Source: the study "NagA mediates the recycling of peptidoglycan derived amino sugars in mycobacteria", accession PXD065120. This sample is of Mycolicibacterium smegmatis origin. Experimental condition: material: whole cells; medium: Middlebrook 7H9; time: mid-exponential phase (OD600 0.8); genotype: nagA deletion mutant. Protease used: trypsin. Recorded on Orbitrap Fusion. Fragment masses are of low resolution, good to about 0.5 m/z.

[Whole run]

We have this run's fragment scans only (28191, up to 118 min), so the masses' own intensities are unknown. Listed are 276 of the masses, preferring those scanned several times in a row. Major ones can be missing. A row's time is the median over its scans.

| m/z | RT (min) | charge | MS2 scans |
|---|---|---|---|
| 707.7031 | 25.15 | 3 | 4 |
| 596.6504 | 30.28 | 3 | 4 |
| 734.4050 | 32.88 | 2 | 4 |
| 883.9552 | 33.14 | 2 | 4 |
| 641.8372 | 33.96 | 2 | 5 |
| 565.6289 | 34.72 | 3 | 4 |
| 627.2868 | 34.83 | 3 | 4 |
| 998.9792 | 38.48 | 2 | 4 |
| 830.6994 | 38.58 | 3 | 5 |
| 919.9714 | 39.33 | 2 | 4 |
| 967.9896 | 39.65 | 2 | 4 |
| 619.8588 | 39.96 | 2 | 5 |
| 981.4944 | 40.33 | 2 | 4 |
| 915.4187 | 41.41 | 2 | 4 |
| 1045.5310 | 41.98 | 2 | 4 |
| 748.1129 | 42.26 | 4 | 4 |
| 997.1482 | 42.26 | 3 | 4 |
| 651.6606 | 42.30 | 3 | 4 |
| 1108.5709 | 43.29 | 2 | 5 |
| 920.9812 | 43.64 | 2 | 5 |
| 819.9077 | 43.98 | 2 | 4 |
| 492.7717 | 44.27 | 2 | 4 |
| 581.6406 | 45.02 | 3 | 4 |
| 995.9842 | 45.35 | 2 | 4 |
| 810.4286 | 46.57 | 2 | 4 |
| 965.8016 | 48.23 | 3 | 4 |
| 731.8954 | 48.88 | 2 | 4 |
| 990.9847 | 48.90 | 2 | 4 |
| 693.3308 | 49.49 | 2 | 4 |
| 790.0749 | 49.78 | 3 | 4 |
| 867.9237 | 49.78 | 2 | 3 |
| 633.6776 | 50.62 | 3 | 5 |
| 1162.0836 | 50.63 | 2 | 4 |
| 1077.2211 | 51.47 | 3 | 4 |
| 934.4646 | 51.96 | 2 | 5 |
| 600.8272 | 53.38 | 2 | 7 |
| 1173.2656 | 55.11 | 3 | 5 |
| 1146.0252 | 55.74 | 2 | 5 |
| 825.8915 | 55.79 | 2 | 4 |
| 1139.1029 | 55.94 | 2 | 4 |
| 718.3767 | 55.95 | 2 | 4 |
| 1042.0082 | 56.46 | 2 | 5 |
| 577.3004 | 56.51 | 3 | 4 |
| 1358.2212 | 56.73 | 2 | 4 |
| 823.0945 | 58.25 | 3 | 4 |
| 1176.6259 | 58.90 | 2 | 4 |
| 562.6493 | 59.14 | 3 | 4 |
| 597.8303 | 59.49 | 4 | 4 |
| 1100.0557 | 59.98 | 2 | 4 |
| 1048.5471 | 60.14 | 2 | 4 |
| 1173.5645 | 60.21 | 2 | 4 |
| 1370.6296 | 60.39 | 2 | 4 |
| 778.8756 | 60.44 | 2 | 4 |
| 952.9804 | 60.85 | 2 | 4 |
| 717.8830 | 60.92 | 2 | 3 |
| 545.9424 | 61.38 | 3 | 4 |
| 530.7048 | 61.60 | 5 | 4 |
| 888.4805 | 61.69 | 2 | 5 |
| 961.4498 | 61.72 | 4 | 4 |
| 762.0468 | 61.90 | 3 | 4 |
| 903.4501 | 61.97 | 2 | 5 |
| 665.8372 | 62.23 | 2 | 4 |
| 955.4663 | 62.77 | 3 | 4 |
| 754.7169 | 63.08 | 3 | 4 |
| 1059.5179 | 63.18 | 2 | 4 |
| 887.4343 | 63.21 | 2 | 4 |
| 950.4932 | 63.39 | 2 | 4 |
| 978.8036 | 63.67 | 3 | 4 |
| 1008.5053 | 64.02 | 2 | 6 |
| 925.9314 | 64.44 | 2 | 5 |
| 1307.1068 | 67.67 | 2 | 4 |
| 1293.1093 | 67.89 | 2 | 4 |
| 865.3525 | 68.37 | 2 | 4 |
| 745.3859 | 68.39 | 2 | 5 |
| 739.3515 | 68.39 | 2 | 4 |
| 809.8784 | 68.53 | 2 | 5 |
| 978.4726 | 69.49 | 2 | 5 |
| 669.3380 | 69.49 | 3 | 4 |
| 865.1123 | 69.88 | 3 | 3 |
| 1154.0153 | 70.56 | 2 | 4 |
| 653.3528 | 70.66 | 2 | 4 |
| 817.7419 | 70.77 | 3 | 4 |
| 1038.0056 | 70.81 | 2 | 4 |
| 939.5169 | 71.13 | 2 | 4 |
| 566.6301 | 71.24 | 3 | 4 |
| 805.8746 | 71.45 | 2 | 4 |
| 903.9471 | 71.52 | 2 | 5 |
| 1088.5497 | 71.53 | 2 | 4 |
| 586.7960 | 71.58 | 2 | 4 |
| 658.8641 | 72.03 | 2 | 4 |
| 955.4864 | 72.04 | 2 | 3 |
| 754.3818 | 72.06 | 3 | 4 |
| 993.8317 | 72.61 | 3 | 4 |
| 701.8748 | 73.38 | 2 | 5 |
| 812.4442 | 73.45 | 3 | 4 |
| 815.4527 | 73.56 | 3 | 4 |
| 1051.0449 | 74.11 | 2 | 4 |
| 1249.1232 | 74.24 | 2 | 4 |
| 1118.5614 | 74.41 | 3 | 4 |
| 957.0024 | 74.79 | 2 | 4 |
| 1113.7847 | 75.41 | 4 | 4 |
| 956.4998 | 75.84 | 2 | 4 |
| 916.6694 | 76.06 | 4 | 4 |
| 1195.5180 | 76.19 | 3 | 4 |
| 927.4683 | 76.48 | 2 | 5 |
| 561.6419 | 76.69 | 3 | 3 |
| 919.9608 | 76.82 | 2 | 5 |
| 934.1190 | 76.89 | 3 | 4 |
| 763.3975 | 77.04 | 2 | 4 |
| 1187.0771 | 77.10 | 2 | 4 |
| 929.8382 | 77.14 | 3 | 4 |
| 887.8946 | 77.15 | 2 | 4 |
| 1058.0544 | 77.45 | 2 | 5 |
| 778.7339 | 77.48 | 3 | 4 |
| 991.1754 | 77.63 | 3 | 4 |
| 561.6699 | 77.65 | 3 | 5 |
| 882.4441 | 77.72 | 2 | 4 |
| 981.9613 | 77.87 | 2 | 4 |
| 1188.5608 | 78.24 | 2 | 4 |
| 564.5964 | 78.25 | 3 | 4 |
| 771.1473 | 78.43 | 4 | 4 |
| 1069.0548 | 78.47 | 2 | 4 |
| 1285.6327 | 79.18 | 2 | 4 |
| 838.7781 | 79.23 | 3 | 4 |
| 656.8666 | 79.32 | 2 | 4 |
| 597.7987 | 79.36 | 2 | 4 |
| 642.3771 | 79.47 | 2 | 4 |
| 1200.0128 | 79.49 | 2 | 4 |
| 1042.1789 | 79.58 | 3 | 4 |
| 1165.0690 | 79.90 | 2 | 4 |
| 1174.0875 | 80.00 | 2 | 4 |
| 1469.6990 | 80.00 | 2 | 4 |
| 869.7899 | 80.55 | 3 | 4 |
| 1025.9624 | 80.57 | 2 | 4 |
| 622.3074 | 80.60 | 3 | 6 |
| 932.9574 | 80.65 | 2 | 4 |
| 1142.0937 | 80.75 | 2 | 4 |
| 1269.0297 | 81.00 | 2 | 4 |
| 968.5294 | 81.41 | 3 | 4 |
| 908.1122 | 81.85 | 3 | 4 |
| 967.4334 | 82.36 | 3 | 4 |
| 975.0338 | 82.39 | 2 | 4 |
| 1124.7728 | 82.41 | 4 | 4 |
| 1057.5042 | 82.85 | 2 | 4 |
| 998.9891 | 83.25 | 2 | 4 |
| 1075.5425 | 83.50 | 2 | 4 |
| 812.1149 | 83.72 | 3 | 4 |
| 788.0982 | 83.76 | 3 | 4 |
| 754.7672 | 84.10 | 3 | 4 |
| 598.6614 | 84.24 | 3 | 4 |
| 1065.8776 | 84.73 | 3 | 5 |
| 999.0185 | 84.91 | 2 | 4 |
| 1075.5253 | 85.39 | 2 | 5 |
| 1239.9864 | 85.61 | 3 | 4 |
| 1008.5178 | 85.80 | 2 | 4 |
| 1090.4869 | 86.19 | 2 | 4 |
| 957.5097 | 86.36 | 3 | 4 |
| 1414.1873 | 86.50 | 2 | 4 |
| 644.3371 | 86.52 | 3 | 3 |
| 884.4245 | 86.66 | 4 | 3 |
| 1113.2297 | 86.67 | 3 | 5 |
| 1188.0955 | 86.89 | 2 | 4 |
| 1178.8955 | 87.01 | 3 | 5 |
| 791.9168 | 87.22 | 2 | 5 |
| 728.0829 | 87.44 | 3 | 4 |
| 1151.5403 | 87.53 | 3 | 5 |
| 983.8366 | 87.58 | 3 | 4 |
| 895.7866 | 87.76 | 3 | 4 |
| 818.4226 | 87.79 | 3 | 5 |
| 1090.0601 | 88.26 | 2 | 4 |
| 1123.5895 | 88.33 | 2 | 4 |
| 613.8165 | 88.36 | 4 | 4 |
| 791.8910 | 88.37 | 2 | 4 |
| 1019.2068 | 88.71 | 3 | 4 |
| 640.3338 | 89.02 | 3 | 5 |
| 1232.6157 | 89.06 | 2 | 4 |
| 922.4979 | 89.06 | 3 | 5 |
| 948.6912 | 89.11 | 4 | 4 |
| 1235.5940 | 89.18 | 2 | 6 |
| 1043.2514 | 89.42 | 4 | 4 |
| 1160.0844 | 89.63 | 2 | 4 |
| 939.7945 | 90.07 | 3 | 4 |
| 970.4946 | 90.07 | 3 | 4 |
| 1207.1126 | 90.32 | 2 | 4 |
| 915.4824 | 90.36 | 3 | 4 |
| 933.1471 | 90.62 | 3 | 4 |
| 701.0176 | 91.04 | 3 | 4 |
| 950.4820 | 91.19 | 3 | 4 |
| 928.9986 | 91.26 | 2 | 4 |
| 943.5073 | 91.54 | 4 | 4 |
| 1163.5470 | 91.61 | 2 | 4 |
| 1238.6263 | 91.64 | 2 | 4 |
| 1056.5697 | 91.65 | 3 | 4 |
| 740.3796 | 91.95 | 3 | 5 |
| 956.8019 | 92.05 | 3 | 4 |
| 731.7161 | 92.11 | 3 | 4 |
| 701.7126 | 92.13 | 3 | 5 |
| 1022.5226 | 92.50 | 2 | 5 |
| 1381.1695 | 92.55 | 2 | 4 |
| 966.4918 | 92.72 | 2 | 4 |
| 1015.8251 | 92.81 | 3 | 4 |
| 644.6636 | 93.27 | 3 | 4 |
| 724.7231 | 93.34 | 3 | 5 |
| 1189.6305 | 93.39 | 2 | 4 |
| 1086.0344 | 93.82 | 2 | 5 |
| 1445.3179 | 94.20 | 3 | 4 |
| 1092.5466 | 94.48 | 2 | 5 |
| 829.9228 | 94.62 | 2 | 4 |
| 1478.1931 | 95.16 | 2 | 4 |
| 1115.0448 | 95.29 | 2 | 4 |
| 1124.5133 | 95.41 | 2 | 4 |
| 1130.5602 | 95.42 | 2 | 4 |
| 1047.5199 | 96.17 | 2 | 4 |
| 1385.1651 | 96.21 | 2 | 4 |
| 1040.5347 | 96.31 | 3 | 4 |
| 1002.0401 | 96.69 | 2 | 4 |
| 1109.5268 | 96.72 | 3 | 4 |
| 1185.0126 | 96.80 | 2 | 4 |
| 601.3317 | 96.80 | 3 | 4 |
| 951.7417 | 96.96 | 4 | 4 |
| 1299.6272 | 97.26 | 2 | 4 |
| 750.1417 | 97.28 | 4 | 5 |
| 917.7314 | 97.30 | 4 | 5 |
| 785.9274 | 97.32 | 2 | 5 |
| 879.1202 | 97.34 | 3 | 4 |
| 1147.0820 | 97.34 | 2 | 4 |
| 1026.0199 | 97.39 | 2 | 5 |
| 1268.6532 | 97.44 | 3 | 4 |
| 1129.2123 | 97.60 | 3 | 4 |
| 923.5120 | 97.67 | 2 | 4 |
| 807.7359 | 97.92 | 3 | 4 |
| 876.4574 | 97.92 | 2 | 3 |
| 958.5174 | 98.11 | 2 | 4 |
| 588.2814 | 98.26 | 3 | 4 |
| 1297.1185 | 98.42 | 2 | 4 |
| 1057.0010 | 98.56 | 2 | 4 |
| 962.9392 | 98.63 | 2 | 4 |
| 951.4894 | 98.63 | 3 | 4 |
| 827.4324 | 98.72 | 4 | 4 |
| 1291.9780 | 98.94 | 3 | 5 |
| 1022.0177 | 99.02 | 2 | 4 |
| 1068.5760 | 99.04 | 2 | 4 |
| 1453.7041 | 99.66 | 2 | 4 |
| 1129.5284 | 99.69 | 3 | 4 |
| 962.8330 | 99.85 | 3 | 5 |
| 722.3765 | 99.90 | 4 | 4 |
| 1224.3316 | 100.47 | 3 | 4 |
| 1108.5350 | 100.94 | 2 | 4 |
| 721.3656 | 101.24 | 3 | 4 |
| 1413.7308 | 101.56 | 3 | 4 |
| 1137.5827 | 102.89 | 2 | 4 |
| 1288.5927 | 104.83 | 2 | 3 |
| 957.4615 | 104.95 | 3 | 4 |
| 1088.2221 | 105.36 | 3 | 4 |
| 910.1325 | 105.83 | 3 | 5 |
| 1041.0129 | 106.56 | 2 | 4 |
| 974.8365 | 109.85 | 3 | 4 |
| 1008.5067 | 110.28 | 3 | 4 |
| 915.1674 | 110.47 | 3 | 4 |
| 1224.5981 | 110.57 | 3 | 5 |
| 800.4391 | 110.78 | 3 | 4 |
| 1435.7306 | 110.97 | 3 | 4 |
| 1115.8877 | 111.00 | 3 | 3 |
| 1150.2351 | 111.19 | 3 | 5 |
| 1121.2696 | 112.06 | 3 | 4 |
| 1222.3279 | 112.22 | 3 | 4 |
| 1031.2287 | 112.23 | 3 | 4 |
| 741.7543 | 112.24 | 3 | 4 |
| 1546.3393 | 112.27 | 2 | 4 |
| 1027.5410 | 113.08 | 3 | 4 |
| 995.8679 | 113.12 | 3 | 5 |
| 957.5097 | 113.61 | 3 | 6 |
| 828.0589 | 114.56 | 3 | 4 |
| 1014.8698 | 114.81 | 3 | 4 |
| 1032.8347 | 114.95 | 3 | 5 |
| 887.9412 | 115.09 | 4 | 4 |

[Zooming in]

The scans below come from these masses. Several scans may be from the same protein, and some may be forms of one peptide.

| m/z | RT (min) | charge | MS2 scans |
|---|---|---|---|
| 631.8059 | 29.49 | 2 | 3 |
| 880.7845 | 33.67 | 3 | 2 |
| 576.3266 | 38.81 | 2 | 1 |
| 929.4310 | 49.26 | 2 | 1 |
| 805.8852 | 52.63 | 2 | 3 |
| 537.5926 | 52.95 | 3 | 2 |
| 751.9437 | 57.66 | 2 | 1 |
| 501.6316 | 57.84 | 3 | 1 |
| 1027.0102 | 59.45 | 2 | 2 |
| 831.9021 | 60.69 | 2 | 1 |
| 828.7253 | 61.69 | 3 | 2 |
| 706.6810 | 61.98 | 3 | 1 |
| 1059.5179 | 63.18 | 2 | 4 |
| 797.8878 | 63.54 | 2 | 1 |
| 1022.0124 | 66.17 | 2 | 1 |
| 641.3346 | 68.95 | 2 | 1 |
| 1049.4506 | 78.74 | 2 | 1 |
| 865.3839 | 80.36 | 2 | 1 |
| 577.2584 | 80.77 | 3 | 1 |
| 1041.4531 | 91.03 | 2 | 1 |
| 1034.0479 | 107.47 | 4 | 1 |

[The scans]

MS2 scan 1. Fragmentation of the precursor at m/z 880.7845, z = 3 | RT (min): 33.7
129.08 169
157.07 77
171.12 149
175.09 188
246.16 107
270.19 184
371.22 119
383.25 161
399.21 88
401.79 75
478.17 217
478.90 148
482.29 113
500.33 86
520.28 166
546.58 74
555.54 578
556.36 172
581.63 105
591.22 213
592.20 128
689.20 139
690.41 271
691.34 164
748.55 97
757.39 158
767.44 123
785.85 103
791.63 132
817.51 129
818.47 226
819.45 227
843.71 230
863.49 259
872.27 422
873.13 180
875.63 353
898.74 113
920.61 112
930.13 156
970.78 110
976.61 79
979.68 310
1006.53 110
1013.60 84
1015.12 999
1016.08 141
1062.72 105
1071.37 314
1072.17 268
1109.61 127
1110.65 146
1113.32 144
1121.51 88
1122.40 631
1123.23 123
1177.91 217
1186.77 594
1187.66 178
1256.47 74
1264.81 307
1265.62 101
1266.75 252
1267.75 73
Proposed sequence: LGVETIAVDRYENAPGHQVAHHAR
How sure: 99%
From: Formate-dependent phosphoribosylglycinamide formyltransferase (purT, A0R2Y2)
Assignments: {"y1-H2O": 157.07, "b2": 171.12, "y1": 175.09, "y2": 246.16, "b3": 270.19, "a4": 371.22, "y3": 383.25, "b4": 399.21, "b5-H2O": 482.29, "b5": 500.33, "y4": 520.28, "y10^2+": 555.54, "y5": 591.22, "y6": 690.41, "b14-H2O^2+": 757.39, "y7": 818.47, "b16^2+": 843.71, "y15^2+": 872.27, "y16-H2O^2+": 920.61, "y19^2+": 1071.37, "y10": 1109.61, "y20^2+": 1121.51}

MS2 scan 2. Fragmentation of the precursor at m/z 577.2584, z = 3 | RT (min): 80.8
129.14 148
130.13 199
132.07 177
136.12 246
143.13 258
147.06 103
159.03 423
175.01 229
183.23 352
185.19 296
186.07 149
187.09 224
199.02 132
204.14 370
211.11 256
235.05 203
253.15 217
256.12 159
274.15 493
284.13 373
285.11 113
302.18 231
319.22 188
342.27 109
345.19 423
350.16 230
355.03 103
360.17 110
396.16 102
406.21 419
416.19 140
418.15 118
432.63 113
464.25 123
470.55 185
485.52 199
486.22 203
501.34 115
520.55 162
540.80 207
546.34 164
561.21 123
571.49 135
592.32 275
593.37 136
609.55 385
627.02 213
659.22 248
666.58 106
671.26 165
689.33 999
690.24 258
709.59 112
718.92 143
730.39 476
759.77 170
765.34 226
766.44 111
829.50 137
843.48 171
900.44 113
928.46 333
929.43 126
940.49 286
Proposed sequence: DWNPHDYIPWSDGK
How sure: 99%
From: Acyl-acyl-carrier protein desaturase DesA1 (des, I7FL78)
Assignments: {"y1-H2O": 129.14, "y1-NH3": 130.13, "Y immonium": 136.12, "y1": 147.06, "W immonium": 159.03, "y2": 204.14, "a2": 274.15, "b2-H2O": 284.13, "b2": 302.18, "y3": 319.22, "y6^2+": 345.19, "y4": 406.21, "b3": 416.19, "y9^2+": 540.80, "precursor-H2O^3+": 571.49, "y5": 592.32, "y5 iso1": 593.37, "y10^2+": 609.55, "y6": 689.33, "y6 iso1": 690.24, "b6": 765.34, "b6 iso1": 766.44, "b7": 928.46, "b7 iso1": 929.43}

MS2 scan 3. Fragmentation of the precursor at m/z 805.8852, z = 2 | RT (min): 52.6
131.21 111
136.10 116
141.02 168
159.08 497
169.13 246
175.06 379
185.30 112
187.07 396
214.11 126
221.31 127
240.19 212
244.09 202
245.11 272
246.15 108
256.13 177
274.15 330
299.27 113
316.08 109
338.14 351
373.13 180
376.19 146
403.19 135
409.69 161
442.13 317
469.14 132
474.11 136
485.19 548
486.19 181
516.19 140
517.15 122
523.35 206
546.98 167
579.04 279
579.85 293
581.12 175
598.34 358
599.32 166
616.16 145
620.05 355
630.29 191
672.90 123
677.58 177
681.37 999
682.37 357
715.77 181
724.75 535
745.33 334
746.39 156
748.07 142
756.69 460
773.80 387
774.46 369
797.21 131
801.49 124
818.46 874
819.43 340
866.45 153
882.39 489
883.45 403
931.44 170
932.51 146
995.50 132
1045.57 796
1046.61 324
Proposed sequence: VSADENLHM[Oxidation]IFYR
How sure: 99%
From: Acyl-acyl-carrier protein desaturase DesA1 (des, I7FL78)
Assignments: {"Y immonium": 136.10, "a2": 159.08, "b2-H2O": 169.13, "y1": 175.06, "b2": 187.07, "b3-H2O": 240.19, "y2": 338.14, "b4": 373.13, "a5": 474.11, "y3": 485.19, "y3 iso1": 486.19, "y4": 598.34, "y4 iso1": 599.32, "b6": 616.16, "y9^2+": 620.05, "y10^2+": 677.58, "y5": 745.33, "y5 iso1": 746.39, "b8": 866.45, "y6": 882.39, "y7": 995.50}

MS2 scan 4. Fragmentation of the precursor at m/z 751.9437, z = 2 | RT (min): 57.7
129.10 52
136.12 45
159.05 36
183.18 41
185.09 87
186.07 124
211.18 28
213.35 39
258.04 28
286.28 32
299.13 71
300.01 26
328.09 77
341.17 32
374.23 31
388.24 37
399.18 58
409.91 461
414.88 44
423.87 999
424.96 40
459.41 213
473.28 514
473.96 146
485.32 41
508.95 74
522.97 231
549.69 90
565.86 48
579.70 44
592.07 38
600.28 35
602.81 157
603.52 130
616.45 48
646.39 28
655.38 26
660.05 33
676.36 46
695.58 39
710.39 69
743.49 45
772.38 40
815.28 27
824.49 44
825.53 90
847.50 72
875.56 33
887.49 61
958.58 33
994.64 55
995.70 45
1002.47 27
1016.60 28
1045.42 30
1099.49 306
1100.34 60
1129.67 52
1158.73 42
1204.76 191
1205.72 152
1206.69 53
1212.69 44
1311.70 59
Proposed sequence: NALPLGLAHGATLVR
How sure: 90%
From: Dihydrodipicolinate reductase (MSMEG_0894, A0QQV9)
Assignments: {"b2": 186.07, "b3": 299.13, "y12^2+": 602.81, "y6": 616.45, "y8": 824.49, "b9": 887.49, "y10": 994.64, "b12-NH3": 1099.49, "b12-NH3 iso1": 1100.34, "y12": 1204.76, "y12 iso1": 1205.72, "b13-NH3": 1212.69, "b14-NH3": 1311.70}

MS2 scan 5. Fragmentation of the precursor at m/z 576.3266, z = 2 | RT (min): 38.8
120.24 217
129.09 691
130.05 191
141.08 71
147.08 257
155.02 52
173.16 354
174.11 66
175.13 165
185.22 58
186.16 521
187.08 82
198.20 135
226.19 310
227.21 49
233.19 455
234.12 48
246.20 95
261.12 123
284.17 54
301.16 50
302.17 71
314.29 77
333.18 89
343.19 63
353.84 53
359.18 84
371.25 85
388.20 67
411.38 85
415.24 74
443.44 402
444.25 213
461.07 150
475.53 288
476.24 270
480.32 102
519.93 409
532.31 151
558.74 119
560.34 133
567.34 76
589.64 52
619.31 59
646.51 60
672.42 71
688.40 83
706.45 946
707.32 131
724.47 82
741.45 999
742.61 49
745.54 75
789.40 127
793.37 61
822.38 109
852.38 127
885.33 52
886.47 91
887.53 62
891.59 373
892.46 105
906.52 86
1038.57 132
Proposed sequence: LFGKPESFVK
How sure: 99%
From: Formate-dependent phosphoribosylglycinamide formyltransferase (purT, A0R2Y2)
Assignments: {"F immonium": 120.24, "y1-H2O": 129.09, "y1": 147.08, "a2": 233.19, "y2": 246.20, "b2": 261.12, "y6^2+": 353.84, "y4": 480.32, "y9^2+": 519.93, "precursor-H2O^2+": 567.34, "b6": 672.42, "y6-H2O": 688.40, "y6": 706.45, "y6 iso1": 707.32, "b7-H2O": 741.45, "b7-H2O iso1": 742.61, "y8": 891.59, "y8 iso1": 892.46, "b8": 906.52, "y9": 1038.57}

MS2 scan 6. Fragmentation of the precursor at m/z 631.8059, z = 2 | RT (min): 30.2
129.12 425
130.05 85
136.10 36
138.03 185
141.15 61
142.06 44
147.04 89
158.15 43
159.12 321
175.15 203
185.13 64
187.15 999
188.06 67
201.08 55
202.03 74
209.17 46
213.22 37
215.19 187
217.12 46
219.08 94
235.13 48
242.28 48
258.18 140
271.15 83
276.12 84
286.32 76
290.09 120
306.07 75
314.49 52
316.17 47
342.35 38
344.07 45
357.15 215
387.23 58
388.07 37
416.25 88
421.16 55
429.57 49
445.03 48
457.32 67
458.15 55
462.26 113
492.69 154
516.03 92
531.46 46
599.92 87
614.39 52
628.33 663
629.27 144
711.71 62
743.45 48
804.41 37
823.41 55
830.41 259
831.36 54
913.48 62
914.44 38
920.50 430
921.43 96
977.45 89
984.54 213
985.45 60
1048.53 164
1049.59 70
Proposed sequence: TIAM[Oxidation]SDPDQLR
How sure: 99%
From: Formate-dependent phosphoribosylglycinamide formyltransferase (purT, A0R2Y2)
Assignments: {"y1-NH3": 158.15, "y1": 175.15, "a2": 187.15, "b2": 215.19, "a3": 258.18, "y2-NH3": 271.15, "b3": 286.32, "y3": 416.25, "y5": 628.33, "y5 iso1": 629.27, "y6": 743.45, "y7": 830.41, "y7 iso1": 831.36, "y8": 977.45, "y9": 1048.53, "y9 iso1": 1049.59}

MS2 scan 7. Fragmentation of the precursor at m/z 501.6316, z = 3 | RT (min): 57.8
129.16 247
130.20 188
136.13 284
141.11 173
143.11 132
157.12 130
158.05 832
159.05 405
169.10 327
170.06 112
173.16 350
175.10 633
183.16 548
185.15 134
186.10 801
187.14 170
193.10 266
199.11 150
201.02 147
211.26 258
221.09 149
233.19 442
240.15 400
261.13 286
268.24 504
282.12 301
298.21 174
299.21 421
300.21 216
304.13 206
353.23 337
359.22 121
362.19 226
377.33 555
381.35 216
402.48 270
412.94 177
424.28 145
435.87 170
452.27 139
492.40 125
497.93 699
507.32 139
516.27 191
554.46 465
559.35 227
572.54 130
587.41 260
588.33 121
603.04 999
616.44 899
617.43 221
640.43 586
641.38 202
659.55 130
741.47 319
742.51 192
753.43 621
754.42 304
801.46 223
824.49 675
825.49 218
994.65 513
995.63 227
The same neutral mass as scan 4, in a different charge state and at about the same time. The peaks in common include that scan's b2, b3, y6, y8, y10 and y12^2+.
Proposed sequence: NALPLGLAHGATLVR
How sure: 99%
From: Dihydrodipicolinate reductase (MSMEG_0894, A0QQV9)
Assignments: {"y1-H2O": 157.12, "a2": 158.05, "b2-NH3": 169.10, "y1": 175.10, "b2": 186.10, "b3-NH3": 282.12, "b3": 299.21, "y7^2+": 377.33, "y12^3+": 402.48, "y8^2+": 412.94, "y10^2+": 497.93, "y11^2+": 554.46, "y5": 559.35, "y12^2+": 603.04, "y6": 616.44, "y6 iso1": 617.43, "y13^2+": 659.55, "y7": 753.43, "y7 iso1": 754.42, "y8": 824.49, "y8 iso1": 825.49, "y10": 994.65, "y10 iso1": 995.63}

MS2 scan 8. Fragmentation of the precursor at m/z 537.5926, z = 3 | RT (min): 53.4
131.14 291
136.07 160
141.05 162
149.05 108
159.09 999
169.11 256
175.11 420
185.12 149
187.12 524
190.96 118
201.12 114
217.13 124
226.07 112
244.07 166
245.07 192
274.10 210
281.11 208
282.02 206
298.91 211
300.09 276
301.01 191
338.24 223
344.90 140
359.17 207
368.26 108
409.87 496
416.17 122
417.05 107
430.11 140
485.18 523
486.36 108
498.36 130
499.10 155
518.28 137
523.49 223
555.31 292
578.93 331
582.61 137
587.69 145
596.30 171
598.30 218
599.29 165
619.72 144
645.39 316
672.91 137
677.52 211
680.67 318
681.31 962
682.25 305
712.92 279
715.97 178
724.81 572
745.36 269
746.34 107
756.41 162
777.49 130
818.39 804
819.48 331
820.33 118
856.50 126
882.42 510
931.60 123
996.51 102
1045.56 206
The same neutral mass as scan 3, at another charge. Shared peaks include that scan's y1, y2, y3, y4, y5, y6, y9^2+ and y10^2+.
Proposed sequence: VSADENLHM[Oxidation]IFYR
How sure: 99%
From: Acyl-acyl-carrier protein desaturase DesA1 (des, I7FL78)
Assignments: {"Y immonium": 136.07, "a2": 159.09, "b2-H2O": 169.11, "y1": 175.11, "b2": 187.12, "y2": 338.24, "y3": 485.18, "y3 iso1": 486.36, "y7^2+ or b9-H2O^2+": 498.36, "y4": 598.30, "y9^2+": 619.72, "y10^2+": 677.52, "y11^2+": 712.92, "y5": 745.36, "y5 iso1": 746.34, "y12^2+": 756.41, "y6": 882.42}

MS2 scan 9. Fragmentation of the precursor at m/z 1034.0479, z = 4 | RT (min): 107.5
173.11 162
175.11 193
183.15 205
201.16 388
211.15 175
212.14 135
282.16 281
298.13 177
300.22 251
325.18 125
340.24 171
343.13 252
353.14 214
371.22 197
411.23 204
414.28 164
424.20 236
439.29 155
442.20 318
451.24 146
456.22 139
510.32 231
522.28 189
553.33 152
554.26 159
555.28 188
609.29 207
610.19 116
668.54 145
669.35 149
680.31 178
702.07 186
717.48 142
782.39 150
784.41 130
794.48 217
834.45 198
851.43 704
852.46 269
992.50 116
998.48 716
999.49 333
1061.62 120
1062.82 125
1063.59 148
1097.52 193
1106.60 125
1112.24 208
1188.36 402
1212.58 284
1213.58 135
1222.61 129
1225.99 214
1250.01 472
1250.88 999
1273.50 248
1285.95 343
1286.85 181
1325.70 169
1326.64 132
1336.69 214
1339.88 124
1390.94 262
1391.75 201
Proposed sequence: unknown

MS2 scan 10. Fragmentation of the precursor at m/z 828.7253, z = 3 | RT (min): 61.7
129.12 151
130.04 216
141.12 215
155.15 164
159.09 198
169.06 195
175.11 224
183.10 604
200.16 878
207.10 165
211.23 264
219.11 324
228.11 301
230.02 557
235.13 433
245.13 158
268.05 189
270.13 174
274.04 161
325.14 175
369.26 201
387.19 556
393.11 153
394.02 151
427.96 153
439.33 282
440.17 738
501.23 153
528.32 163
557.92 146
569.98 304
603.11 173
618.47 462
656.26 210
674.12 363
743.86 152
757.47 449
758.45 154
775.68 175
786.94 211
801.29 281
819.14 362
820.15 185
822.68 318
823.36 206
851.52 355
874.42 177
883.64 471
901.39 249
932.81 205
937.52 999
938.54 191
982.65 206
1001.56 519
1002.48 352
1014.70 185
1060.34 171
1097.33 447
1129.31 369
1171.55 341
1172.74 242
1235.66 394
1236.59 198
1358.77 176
Proposed sequence: QVGGDYVESWQPHPM[Oxidation]PATALER
How sure: 99%
From: Formate-dependent phosphoribosylglycinamide formyltransferase (purT, A0R2Y2)
Assignments: {"W immonium": 159.09, "y1": 175.11, "a2": 200.16, "b2-NH3": 211.23, "b2": 228.11, "b4-NH3": 325.14, "b5-H2O": 439.33, "b5-NH3": 440.17, "y9^2+": 501.23, "y10^2+": 569.98, "y11^2+": 618.47, "b12^2+": 674.12, "y7": 757.47, "y7 iso1": 758.45, "y13^2+": 775.68, "y14^2+": 819.14, "precursor-H2O^3+": 822.68, "y15-H2O^2+": 874.42, "y15^2+": 883.64, "y16^2+": 932.81, "y9": 1001.56, "y9 iso1": 1002.48, "y17^2+": 1014.70, "y20^2+": 1129.31, "y11": 1235.66, "y11 iso1": 1236.59}

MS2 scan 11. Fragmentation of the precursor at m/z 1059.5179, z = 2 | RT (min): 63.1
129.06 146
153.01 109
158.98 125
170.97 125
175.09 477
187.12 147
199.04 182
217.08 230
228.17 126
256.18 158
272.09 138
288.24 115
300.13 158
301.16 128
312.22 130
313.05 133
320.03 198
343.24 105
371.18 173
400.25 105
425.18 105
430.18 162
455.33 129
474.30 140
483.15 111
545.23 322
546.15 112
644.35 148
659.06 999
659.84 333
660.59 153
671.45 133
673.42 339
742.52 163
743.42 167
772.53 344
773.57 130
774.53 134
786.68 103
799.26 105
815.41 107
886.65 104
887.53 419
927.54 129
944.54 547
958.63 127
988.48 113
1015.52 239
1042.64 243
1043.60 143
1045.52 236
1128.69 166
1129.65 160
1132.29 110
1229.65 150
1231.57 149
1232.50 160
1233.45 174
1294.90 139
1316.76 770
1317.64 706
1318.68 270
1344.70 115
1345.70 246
Proposed sequence: TAM[Oxidation]VQNLLTEDNLPSYHR
How sure: 99%
From: Acyl-acyl-carrier protein desaturase DesA1 (des, I7FL78)
Assignments: {"y1": 175.09, "y2": 312.22, "b3": 320.03, "y4-NH3": 545.23, "y4-NH3 iso1": 546.15, "b6-NH3": 644.35, "y5": 659.06, "y6": 772.53, "y6 iso1": 773.57, "b7": 774.53, "y13^2+": 786.68, "y7": 886.65, "b8": 887.53, "b9": 988.48, "y10": 1231.57, "b11": 1232.50, "y11": 1344.70}

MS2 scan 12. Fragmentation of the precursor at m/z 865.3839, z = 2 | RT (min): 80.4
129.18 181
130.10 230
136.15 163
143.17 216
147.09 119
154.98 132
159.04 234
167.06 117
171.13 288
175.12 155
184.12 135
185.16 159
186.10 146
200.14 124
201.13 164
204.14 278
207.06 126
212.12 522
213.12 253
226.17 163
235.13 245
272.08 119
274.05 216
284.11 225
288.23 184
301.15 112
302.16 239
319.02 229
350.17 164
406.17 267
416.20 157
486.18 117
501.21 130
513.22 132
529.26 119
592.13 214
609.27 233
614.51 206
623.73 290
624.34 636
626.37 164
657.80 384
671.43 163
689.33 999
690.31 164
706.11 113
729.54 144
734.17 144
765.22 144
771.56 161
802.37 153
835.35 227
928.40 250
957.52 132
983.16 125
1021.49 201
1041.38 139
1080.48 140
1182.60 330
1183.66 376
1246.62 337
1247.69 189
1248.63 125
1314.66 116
Same neutral mass as scan 2, at another charge and at about the same time. Shared peaks include scan 2's b6, b7, y1, y2, y3, y4, y6 and y10^2+.
Proposed sequence: DWNPHDYIPWSDGK
How sure: 99%
From: Acyl-acyl-carrier protein desaturase DesA1 (des, I7FL78)
Assignments: {"y1-H2O": 129.18, "y1-NH3": 130.10, "Y immonium": 136.15, "y1": 147.09, "W immonium": 159.04, "y2": 204.14, "a2": 274.05, "b2-H2O": 284.11, "y3-H2O": 301.15, "b2": 302.16, "y3": 319.02, "y4": 406.17, "b3": 416.20, "b4": 513.22, "y10^2+": 609.27, "y11^2+": 657.80, "y6": 689.33, "y6 iso1": 690.31, "b6": 765.22, "y7": 802.37, "b7": 928.40, "b8": 1041.38, "y9": 1080.48, "y11": 1314.66}

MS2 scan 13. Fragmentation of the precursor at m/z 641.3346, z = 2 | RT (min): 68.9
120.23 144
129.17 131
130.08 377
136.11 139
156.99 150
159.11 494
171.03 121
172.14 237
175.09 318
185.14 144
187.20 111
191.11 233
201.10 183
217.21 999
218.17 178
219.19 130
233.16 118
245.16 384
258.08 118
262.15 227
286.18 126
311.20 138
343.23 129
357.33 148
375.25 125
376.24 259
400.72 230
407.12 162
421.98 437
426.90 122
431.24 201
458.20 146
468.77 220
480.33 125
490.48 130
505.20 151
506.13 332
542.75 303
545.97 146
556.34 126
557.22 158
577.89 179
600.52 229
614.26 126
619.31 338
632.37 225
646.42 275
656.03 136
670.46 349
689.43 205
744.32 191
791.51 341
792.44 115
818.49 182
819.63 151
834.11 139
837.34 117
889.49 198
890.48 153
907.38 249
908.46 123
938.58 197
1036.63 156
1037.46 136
Proposed sequence: M[Oxidation]NLYSLLQQR
How sure: 65%
Competing matches: MLFAEALETQK via the M+1 peak, probability 10%
The fragments do not clearly separate these candidates.
From: Dihydrodipicolinate reductase (MSMEG_0894, A0QQV9), if the peptide is right
Assignments, assuming the first: {"Y immonium": 136.11, "y1": 175.09, "b2-NH3": 245.16, "b2": 262.15, "y2-NH3": 286.18, "b3": 375.25, "y3": 431.24, "precursor-H2O^2+": 632.37, "y6": 744.32, "y7-H2O": 889.49, "y7": 907.38, "y7 iso1": 908.46}

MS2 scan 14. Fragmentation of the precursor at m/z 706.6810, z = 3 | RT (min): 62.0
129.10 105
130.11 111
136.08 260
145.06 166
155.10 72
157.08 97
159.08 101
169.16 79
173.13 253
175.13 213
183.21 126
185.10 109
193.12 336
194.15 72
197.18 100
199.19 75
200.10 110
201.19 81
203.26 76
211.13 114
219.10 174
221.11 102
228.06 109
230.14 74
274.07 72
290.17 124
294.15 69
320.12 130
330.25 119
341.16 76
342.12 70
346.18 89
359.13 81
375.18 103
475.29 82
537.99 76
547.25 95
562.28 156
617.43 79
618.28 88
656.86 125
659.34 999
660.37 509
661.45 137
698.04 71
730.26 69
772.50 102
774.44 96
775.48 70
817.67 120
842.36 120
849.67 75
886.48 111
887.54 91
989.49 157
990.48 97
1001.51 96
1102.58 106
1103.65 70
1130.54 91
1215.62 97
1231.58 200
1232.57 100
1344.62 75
The same neutral mass as scan 11, in a different charge state. Recurring here: scan 11's b3, b7, y1, y5, y6, y7, y10 and y11.
Proposed sequence: TAM[Oxidation]VQNLLTEDNLPSYHR
How sure: 99%
From: Acyl-acyl-carrier protein desaturase DesA1 (des, I7FL78)
Assignments: {"Y immonium": 136.08, "a2": 145.06, "b2-H2O": 155.10, "y1-H2O or y2^2+": 157.08, "b2": 173.13, "y1": 175.13, "y2-H2O": 294.15, "b3": 320.12, "y5^2+": 330.25, "y3": 475.29, "b5": 547.25, "y4": 562.28, "y5": 659.34, "y5 iso1": 660.37, "b13^2+": 730.26, "y6": 772.50, "b7": 774.44, "y7": 886.48, "y8": 1001.51, "y9": 1130.54, "y10": 1231.58, "y11": 1344.62}

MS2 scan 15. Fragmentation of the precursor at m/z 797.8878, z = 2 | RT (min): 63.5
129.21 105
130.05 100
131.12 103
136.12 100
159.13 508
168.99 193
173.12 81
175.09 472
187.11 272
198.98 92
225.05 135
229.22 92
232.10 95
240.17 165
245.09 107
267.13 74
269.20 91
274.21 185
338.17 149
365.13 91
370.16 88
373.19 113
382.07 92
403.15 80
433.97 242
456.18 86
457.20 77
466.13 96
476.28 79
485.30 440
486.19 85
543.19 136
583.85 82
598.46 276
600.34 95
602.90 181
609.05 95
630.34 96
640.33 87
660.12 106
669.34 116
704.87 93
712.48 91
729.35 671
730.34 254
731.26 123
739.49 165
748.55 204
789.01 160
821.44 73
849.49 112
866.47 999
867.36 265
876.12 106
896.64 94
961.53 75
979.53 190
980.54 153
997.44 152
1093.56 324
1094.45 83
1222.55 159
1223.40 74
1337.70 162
Compared with scan 3, the neutral mass is about 15.99 Da lighter. The peaks in common include that scan's b2, b4, y1, y2, y3 and y4. Moved by the same mass, divided by the ion's charge: scan 3's y6 to 866.47, y7 to 979.53, y10^2+ to 669.34.
Proposed sequence: VSADENLHMIFYR
How sure: 99%
From: Acyl-acyl-carrier protein desaturase DesA1 (des, I7FL78)
Assignments: {"Y immonium": 136.12, "a2": 159.13, "y1": 175.09, "b2": 187.11, "b3-H2O": 240.17, "y2": 338.17, "b4": 373.19, "y6^2+ or b8^2+": 433.97, "y3": 485.30, "y3 iso1": 486.19, "y4": 598.46, "y10^2+": 669.34, "y11^2+": 704.87, "y5 or b7": 729.35, "y12^2+": 748.55, "precursor-H2O^2+": 789.01, "y6": 866.47, "y6 iso1": 867.36, "y7-H2O": 961.53, "y7": 979.53, "b9": 997.44, "y8": 1093.56, "y8 iso1": 1094.45, "y9": 1222.55, "y9 iso1": 1223.40, "y10": 1337.70}

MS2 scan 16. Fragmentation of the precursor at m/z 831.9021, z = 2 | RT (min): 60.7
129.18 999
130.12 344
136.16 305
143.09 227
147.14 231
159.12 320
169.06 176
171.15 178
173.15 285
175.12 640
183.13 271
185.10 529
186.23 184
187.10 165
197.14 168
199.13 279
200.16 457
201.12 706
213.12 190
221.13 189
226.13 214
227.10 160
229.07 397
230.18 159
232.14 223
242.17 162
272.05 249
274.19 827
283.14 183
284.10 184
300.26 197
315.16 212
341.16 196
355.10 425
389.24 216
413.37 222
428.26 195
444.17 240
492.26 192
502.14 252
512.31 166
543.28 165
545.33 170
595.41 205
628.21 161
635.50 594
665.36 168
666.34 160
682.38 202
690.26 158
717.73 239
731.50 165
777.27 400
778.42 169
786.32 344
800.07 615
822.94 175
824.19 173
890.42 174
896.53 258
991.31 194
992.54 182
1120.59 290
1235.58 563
Proposed sequence: DIAKDETISWDDVR
How sure: 99%
From: Dihydrodipicolinate reductase (MSMEG_0894, A0QQV9)
Assignments: {"W immonium": 159.12, "y1": 175.12, "a2": 201.12, "b2": 229.07, "y2": 274.19, "b3": 300.26, "y3": 389.24, "b4": 428.26, "b5": 543.28, "y11^2+": 682.38, "y5": 690.26, "y6": 777.27, "y6 iso1": 778.42, "precursor-H2O^2+": 822.94, "y7": 890.42, "y9": 1120.59, "y10": 1235.58}

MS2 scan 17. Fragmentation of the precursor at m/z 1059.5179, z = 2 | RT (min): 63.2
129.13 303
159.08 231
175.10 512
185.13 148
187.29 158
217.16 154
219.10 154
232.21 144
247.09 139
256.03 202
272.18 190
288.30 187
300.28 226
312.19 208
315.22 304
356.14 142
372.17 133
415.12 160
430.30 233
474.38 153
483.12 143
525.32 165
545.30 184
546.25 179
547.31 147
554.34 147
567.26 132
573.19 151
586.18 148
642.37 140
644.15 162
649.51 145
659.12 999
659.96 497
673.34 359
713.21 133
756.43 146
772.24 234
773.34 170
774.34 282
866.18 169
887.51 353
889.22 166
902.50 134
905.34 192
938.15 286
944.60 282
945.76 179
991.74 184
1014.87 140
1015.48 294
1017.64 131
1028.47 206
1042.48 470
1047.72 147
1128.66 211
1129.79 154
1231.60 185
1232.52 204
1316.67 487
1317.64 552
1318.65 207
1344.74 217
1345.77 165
The same precursor as scan 11 and at about the same time. The peaks in common include scan 11's b8, b11, y1, y2, y5, y6, y10 and y11.
Proposed sequence: TAM[Oxidation]VQNLLTEDNLPSYHR
How sure: 90%
From: Acyl-acyl-carrier protein desaturase DesA1 (des, I7FL78)
Assignments: {"y1": 175.10, "y2": 312.19, "y4-NH3": 545.30, "y5-NH3": 642.37, "b6-NH3": 644.15, "y5": 659.12, "y5 iso1": 659.96, "b7-H2O": 756.43, "y6": 772.24, "b7": 774.34, "b8": 887.51, "y10": 1231.60, "b11": 1232.52, "y11": 1344.74, "y11 iso1": 1345.77}

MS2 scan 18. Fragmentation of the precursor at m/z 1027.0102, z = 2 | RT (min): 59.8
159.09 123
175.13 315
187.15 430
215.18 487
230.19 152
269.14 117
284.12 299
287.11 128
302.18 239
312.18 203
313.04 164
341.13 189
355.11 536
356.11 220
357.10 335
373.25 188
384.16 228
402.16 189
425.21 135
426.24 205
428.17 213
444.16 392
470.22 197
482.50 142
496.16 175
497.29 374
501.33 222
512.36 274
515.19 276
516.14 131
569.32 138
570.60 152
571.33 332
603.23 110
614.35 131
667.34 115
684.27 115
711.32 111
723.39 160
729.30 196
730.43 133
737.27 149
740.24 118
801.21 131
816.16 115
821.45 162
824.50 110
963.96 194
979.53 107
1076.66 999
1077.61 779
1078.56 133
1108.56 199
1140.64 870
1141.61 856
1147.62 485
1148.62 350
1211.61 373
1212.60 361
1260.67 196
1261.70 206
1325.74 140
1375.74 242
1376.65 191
Proposed sequence: DVSAAGLDIAPNQAM[Oxidation]ASLHR
How sure: 99%
From: Acyl-acyl-carrier protein desaturase DesA1 (des, I7FL78)
Assignments: {"y1": 175.13, "a2": 187.15, "b2": 215.18, "b3-H2O": 284.12, "b3": 302.18, "y2": 312.18, "b4": 373.25, "y3": 425.21, "b5-H2O": 426.24, "b5": 444.16, "b6": 501.33, "y4": 512.36, "b7": 614.35, "b8-H2O": 711.32, "b8": 729.30, "y6": 730.43, "b9-H2O": 824.50, "y10": 1140.64, "y11": 1211.61, "y11 iso1": 1212.60}

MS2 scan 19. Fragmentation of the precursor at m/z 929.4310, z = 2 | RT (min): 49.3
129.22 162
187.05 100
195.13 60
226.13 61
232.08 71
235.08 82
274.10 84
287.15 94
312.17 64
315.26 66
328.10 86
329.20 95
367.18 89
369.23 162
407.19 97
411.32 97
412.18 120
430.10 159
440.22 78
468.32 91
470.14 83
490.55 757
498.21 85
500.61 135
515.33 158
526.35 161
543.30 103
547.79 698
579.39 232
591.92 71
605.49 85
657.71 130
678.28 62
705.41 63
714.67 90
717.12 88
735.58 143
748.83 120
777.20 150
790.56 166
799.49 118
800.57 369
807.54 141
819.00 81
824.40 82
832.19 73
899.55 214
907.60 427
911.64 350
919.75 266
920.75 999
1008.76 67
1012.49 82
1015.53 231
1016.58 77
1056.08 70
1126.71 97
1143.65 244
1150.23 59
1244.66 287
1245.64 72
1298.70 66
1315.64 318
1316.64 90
Proposed sequence: GADGEIATQFC[Carbamidomethyl]EPIGHR
How sure: 99%
From: Formate-dependent phosphoribosylglycinamide formyltransferase (purT, A0R2Y2)
Assignments: {"b2": 129.22, "b3-H2O": 226.13, "y2": 312.17, "y3": 369.23, "b5-H2O": 412.18, "b5": 430.10, "a6": 515.33, "b6": 543.30, "y5": 579.39, "precursor-H2O^2+": 920.75, "y8": 1015.53, "y8 iso1": 1016.58, "y9": 1143.65, "y10": 1244.66, "y10 iso1": 1245.64, "y11-NH3": 1298.70, "y11": 1315.64, "y11 iso1": 1316.64}

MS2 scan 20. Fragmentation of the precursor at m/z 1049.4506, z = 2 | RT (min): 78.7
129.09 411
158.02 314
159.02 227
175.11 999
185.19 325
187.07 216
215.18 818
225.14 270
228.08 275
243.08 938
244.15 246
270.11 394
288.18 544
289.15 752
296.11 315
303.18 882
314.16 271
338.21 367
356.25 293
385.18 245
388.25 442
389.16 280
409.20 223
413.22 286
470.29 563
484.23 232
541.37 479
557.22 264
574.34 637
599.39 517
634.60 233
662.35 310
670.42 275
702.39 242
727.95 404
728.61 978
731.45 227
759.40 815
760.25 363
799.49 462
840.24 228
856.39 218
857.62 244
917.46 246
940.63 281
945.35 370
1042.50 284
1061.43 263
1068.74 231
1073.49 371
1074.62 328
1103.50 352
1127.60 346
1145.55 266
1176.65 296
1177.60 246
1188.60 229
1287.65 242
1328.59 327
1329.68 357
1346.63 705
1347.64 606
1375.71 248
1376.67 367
Proposed sequence: EIAM[Oxidation]NM[Oxidation]GMDGAWGQWVNR
How sure: 75%
Competing matches: EIAMNM[Oxidation]GM[Oxidation]DGAWGQWVNR, probability 15%; EIAM[Oxidation]NMGM[Oxidation]DGAWGQWVNR, probability 10%
The site of the modification is ambiguous.
From: Acyl-acyl-carrier protein desaturase DesA1 (des, I7FL78)
Assignments, assuming the first: {"y1": 175.11, "a2": 215.18, "b2-H2O": 225.14, "b2": 243.08, "y2": 289.15, "b3-H2O": 296.11, "b3": 314.16, "y3": 388.25, "b5-H2O": 557.22, "y4": 574.34, "y5": 702.39, "y6": 759.40, "y6 iso1": 760.25, "y7": 945.35, "y9": 1073.49, "y10": 1188.60, "y12": 1376.67}

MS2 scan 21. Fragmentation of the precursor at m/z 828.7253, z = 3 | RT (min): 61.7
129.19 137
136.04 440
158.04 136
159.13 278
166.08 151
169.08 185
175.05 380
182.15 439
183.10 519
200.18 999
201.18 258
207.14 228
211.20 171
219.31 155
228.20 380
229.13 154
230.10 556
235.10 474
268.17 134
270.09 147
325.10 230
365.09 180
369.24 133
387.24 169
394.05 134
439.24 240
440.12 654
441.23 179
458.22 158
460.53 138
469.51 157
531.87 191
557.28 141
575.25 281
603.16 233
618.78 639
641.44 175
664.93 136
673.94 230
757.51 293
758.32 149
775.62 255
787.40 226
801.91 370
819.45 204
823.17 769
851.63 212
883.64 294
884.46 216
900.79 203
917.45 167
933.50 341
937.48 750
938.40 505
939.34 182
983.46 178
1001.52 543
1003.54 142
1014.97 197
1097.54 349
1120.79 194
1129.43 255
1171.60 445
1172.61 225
Same precursor as scan 10 and at about the same time. Shared peaks include that scan's y1, y7, y9, y11^2+, y13^2+, y15^2+, y17^2+ and y20^2+.
Proposed sequence: QVGGDYVESWQPHPM[Oxidation]PATALER
How sure: 90%
From: Formate-dependent phosphoribosylglycinamide formyltransferase (purT, A0R2Y2)
Assignments: {"Y immonium": 136.04, "W immonium": 159.13, "y1": 175.05, "a2": 200.18, "b2-NH3": 211.20, "b2": 228.20, "b3-NH3": 268.17, "b4-NH3": 325.10, "b5-H2O": 439.24, "y11^2+": 618.78, "b12-H2O^2+": 664.93, "y7": 757.51, "y7 iso1": 758.32, "y13^2+": 775.62, "precursor-H2O^3+": 823.17, "y15^2+": 883.64, "b9-H2O": 917.45, "y9-H2O": 983.46, "y9": 1001.52, "y17^2+": 1014.97, "y20^2+": 1129.43}

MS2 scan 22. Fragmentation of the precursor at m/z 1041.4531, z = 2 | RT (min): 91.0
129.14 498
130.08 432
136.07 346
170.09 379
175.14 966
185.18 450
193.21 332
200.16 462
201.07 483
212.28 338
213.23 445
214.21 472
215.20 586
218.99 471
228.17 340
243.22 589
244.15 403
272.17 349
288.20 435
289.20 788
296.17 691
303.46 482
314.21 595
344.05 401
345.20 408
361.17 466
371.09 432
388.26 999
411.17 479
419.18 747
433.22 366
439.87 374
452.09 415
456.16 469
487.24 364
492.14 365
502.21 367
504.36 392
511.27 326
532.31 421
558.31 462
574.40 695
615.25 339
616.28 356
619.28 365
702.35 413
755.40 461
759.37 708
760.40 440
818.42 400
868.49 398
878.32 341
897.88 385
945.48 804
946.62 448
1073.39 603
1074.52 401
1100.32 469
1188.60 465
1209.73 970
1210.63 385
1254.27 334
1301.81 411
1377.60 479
Proposed sequence: EIAMNM[Oxidation]GMDGAWGQWVNR
How sure: 50%
Competing matches: EIAM[Oxidation]NMGMDGAWGQWVNR, probability 25%; EIAMNMGM[Oxidation]DGAWGQWVNR, probability 25%
The site of the modification is ambiguous.
From: Acyl-acyl-carrier protein desaturase DesA1 (des, I7FL78)
Assignments, assuming the first: {"y1": 175.14, "a2": 215.20, "b2": 243.22, "y2": 289.20, "b3-H2O": 296.17, "b3": 314.21, "y3": 388.26, "y4": 574.40, "y5": 702.35, "y6": 759.37, "y6 iso1": 760.40, "y7": 945.48, "y7 iso1": 946.62, "y10": 1188.60}

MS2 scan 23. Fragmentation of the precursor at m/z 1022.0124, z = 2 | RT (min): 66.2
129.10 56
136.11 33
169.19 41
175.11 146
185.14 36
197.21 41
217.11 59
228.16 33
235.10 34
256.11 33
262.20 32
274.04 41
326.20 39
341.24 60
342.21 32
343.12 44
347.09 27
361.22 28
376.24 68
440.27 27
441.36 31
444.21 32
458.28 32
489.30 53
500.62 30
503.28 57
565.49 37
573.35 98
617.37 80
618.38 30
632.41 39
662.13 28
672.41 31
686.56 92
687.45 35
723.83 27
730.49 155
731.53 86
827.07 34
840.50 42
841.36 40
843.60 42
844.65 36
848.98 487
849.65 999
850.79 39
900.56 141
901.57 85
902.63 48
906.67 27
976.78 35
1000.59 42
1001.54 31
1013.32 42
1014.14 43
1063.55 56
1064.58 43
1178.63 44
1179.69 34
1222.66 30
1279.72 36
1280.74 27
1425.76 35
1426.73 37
Proposed sequence: AC[Carbamidomethyl]DPVELEELRVEQVTR
How sure: 99%
From: Acyl-acyl-carrier protein desaturase DesA1 (des, I7FL78)
Assignments: {"y1": 175.11, "b3": 347.09, "b4": 444.21, "y4": 503.28, "y9^2+": 565.49, "y5": 632.41, "b6": 672.41, "y11^2+": 686.56, "y14^2+": 848.98, "y15^2+": 906.67, "y8": 1000.59, "y8 iso1": 1001.54}

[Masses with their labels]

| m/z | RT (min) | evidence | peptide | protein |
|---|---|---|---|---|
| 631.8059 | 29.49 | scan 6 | TIAM[Oxidation]SDPDQLR | purT |
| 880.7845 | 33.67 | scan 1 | LGVETIAVDRYENAPGHQVAHHAR | purT |
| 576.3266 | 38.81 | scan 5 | LFGKPESFVK | purT |
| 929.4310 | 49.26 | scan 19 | GADGEIATQFC[Carbamidomethyl]EPIGHR | purT |
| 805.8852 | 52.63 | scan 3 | VSADENLHM[Oxidation]IFYR | des |
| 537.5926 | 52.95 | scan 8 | VSADENLHM[Oxidation]IFYR | des |
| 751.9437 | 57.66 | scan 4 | NALPLGLAHGATLVR | Dihydrodipicolinate reductase (A0QQV9) |
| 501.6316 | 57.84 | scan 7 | NALPLGLAHGATLVR | Dihydrodipicolinate reductase (A0QQV9) |
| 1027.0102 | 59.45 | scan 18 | DVSAAGLDIAPNQAM[Oxidation]ASLHR | des |
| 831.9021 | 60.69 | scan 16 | DIAKDETISWDDVR | Dihydrodipicolinate reductase (A0QQV9) |
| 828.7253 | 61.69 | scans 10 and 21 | QVGGDYVESWQPHPM[Oxidation]PATALER | purT |
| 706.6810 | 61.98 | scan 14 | TAM[Oxidation]VQNLLTEDNLPSYHR | des |
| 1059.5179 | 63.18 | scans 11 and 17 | TAM[Oxidation]VQNLLTEDNLPSYHR | des |
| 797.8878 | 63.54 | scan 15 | VSADENLHMIFYR | des |
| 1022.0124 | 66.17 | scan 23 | AC[Carbamidomethyl]DPVELEELRVEQVTR | des |
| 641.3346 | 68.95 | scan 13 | M[Oxidation]NLYSLLQQR (uncertain) | Dihydrodipicolinate reductase (A0QQV9), if the peptide is right |
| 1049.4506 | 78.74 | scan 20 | EIAM[Oxidation]NM[Oxidation]GMDGAWGQWVNR (site uncertain) | des |
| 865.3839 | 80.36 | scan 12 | DWNPHDYIPWSDGK | des |
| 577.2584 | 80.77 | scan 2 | DWNPHDYIPWSDGK | des |
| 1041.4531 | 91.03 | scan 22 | EIAMNM[Oxidation]GMDGAWGQWVNR (site uncertain) | des |
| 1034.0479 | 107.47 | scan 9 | unknown | - |

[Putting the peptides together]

- Scans 1, 5, 6, 10, 19 and 21: 5 peptides of Formate-dependent phosphoribosylglycinamide formyltransferase (purT, A0R2Y2). These scans cover residues 34-68, 215-253 and 359-368 of its 400 residues.
- Scans 2, 3, 8, 11, 12, 14, 15, 17, 18, 20, 22 and 23: 6 peptides of Acyl-acyl-carrier protein desaturase DesA1 (des, I7FL78). These scans cover residues 32-45, 68-103, 124-140 and 194-226 of its 334 residues.
- Scans 4, 7 and 16: 2 peptides of Dihydrodipicolinate reductase (MSMEG_0894, A0QQV9). These scans cover residues 399-427 of its 454 residues. Scan 13 may belong here too.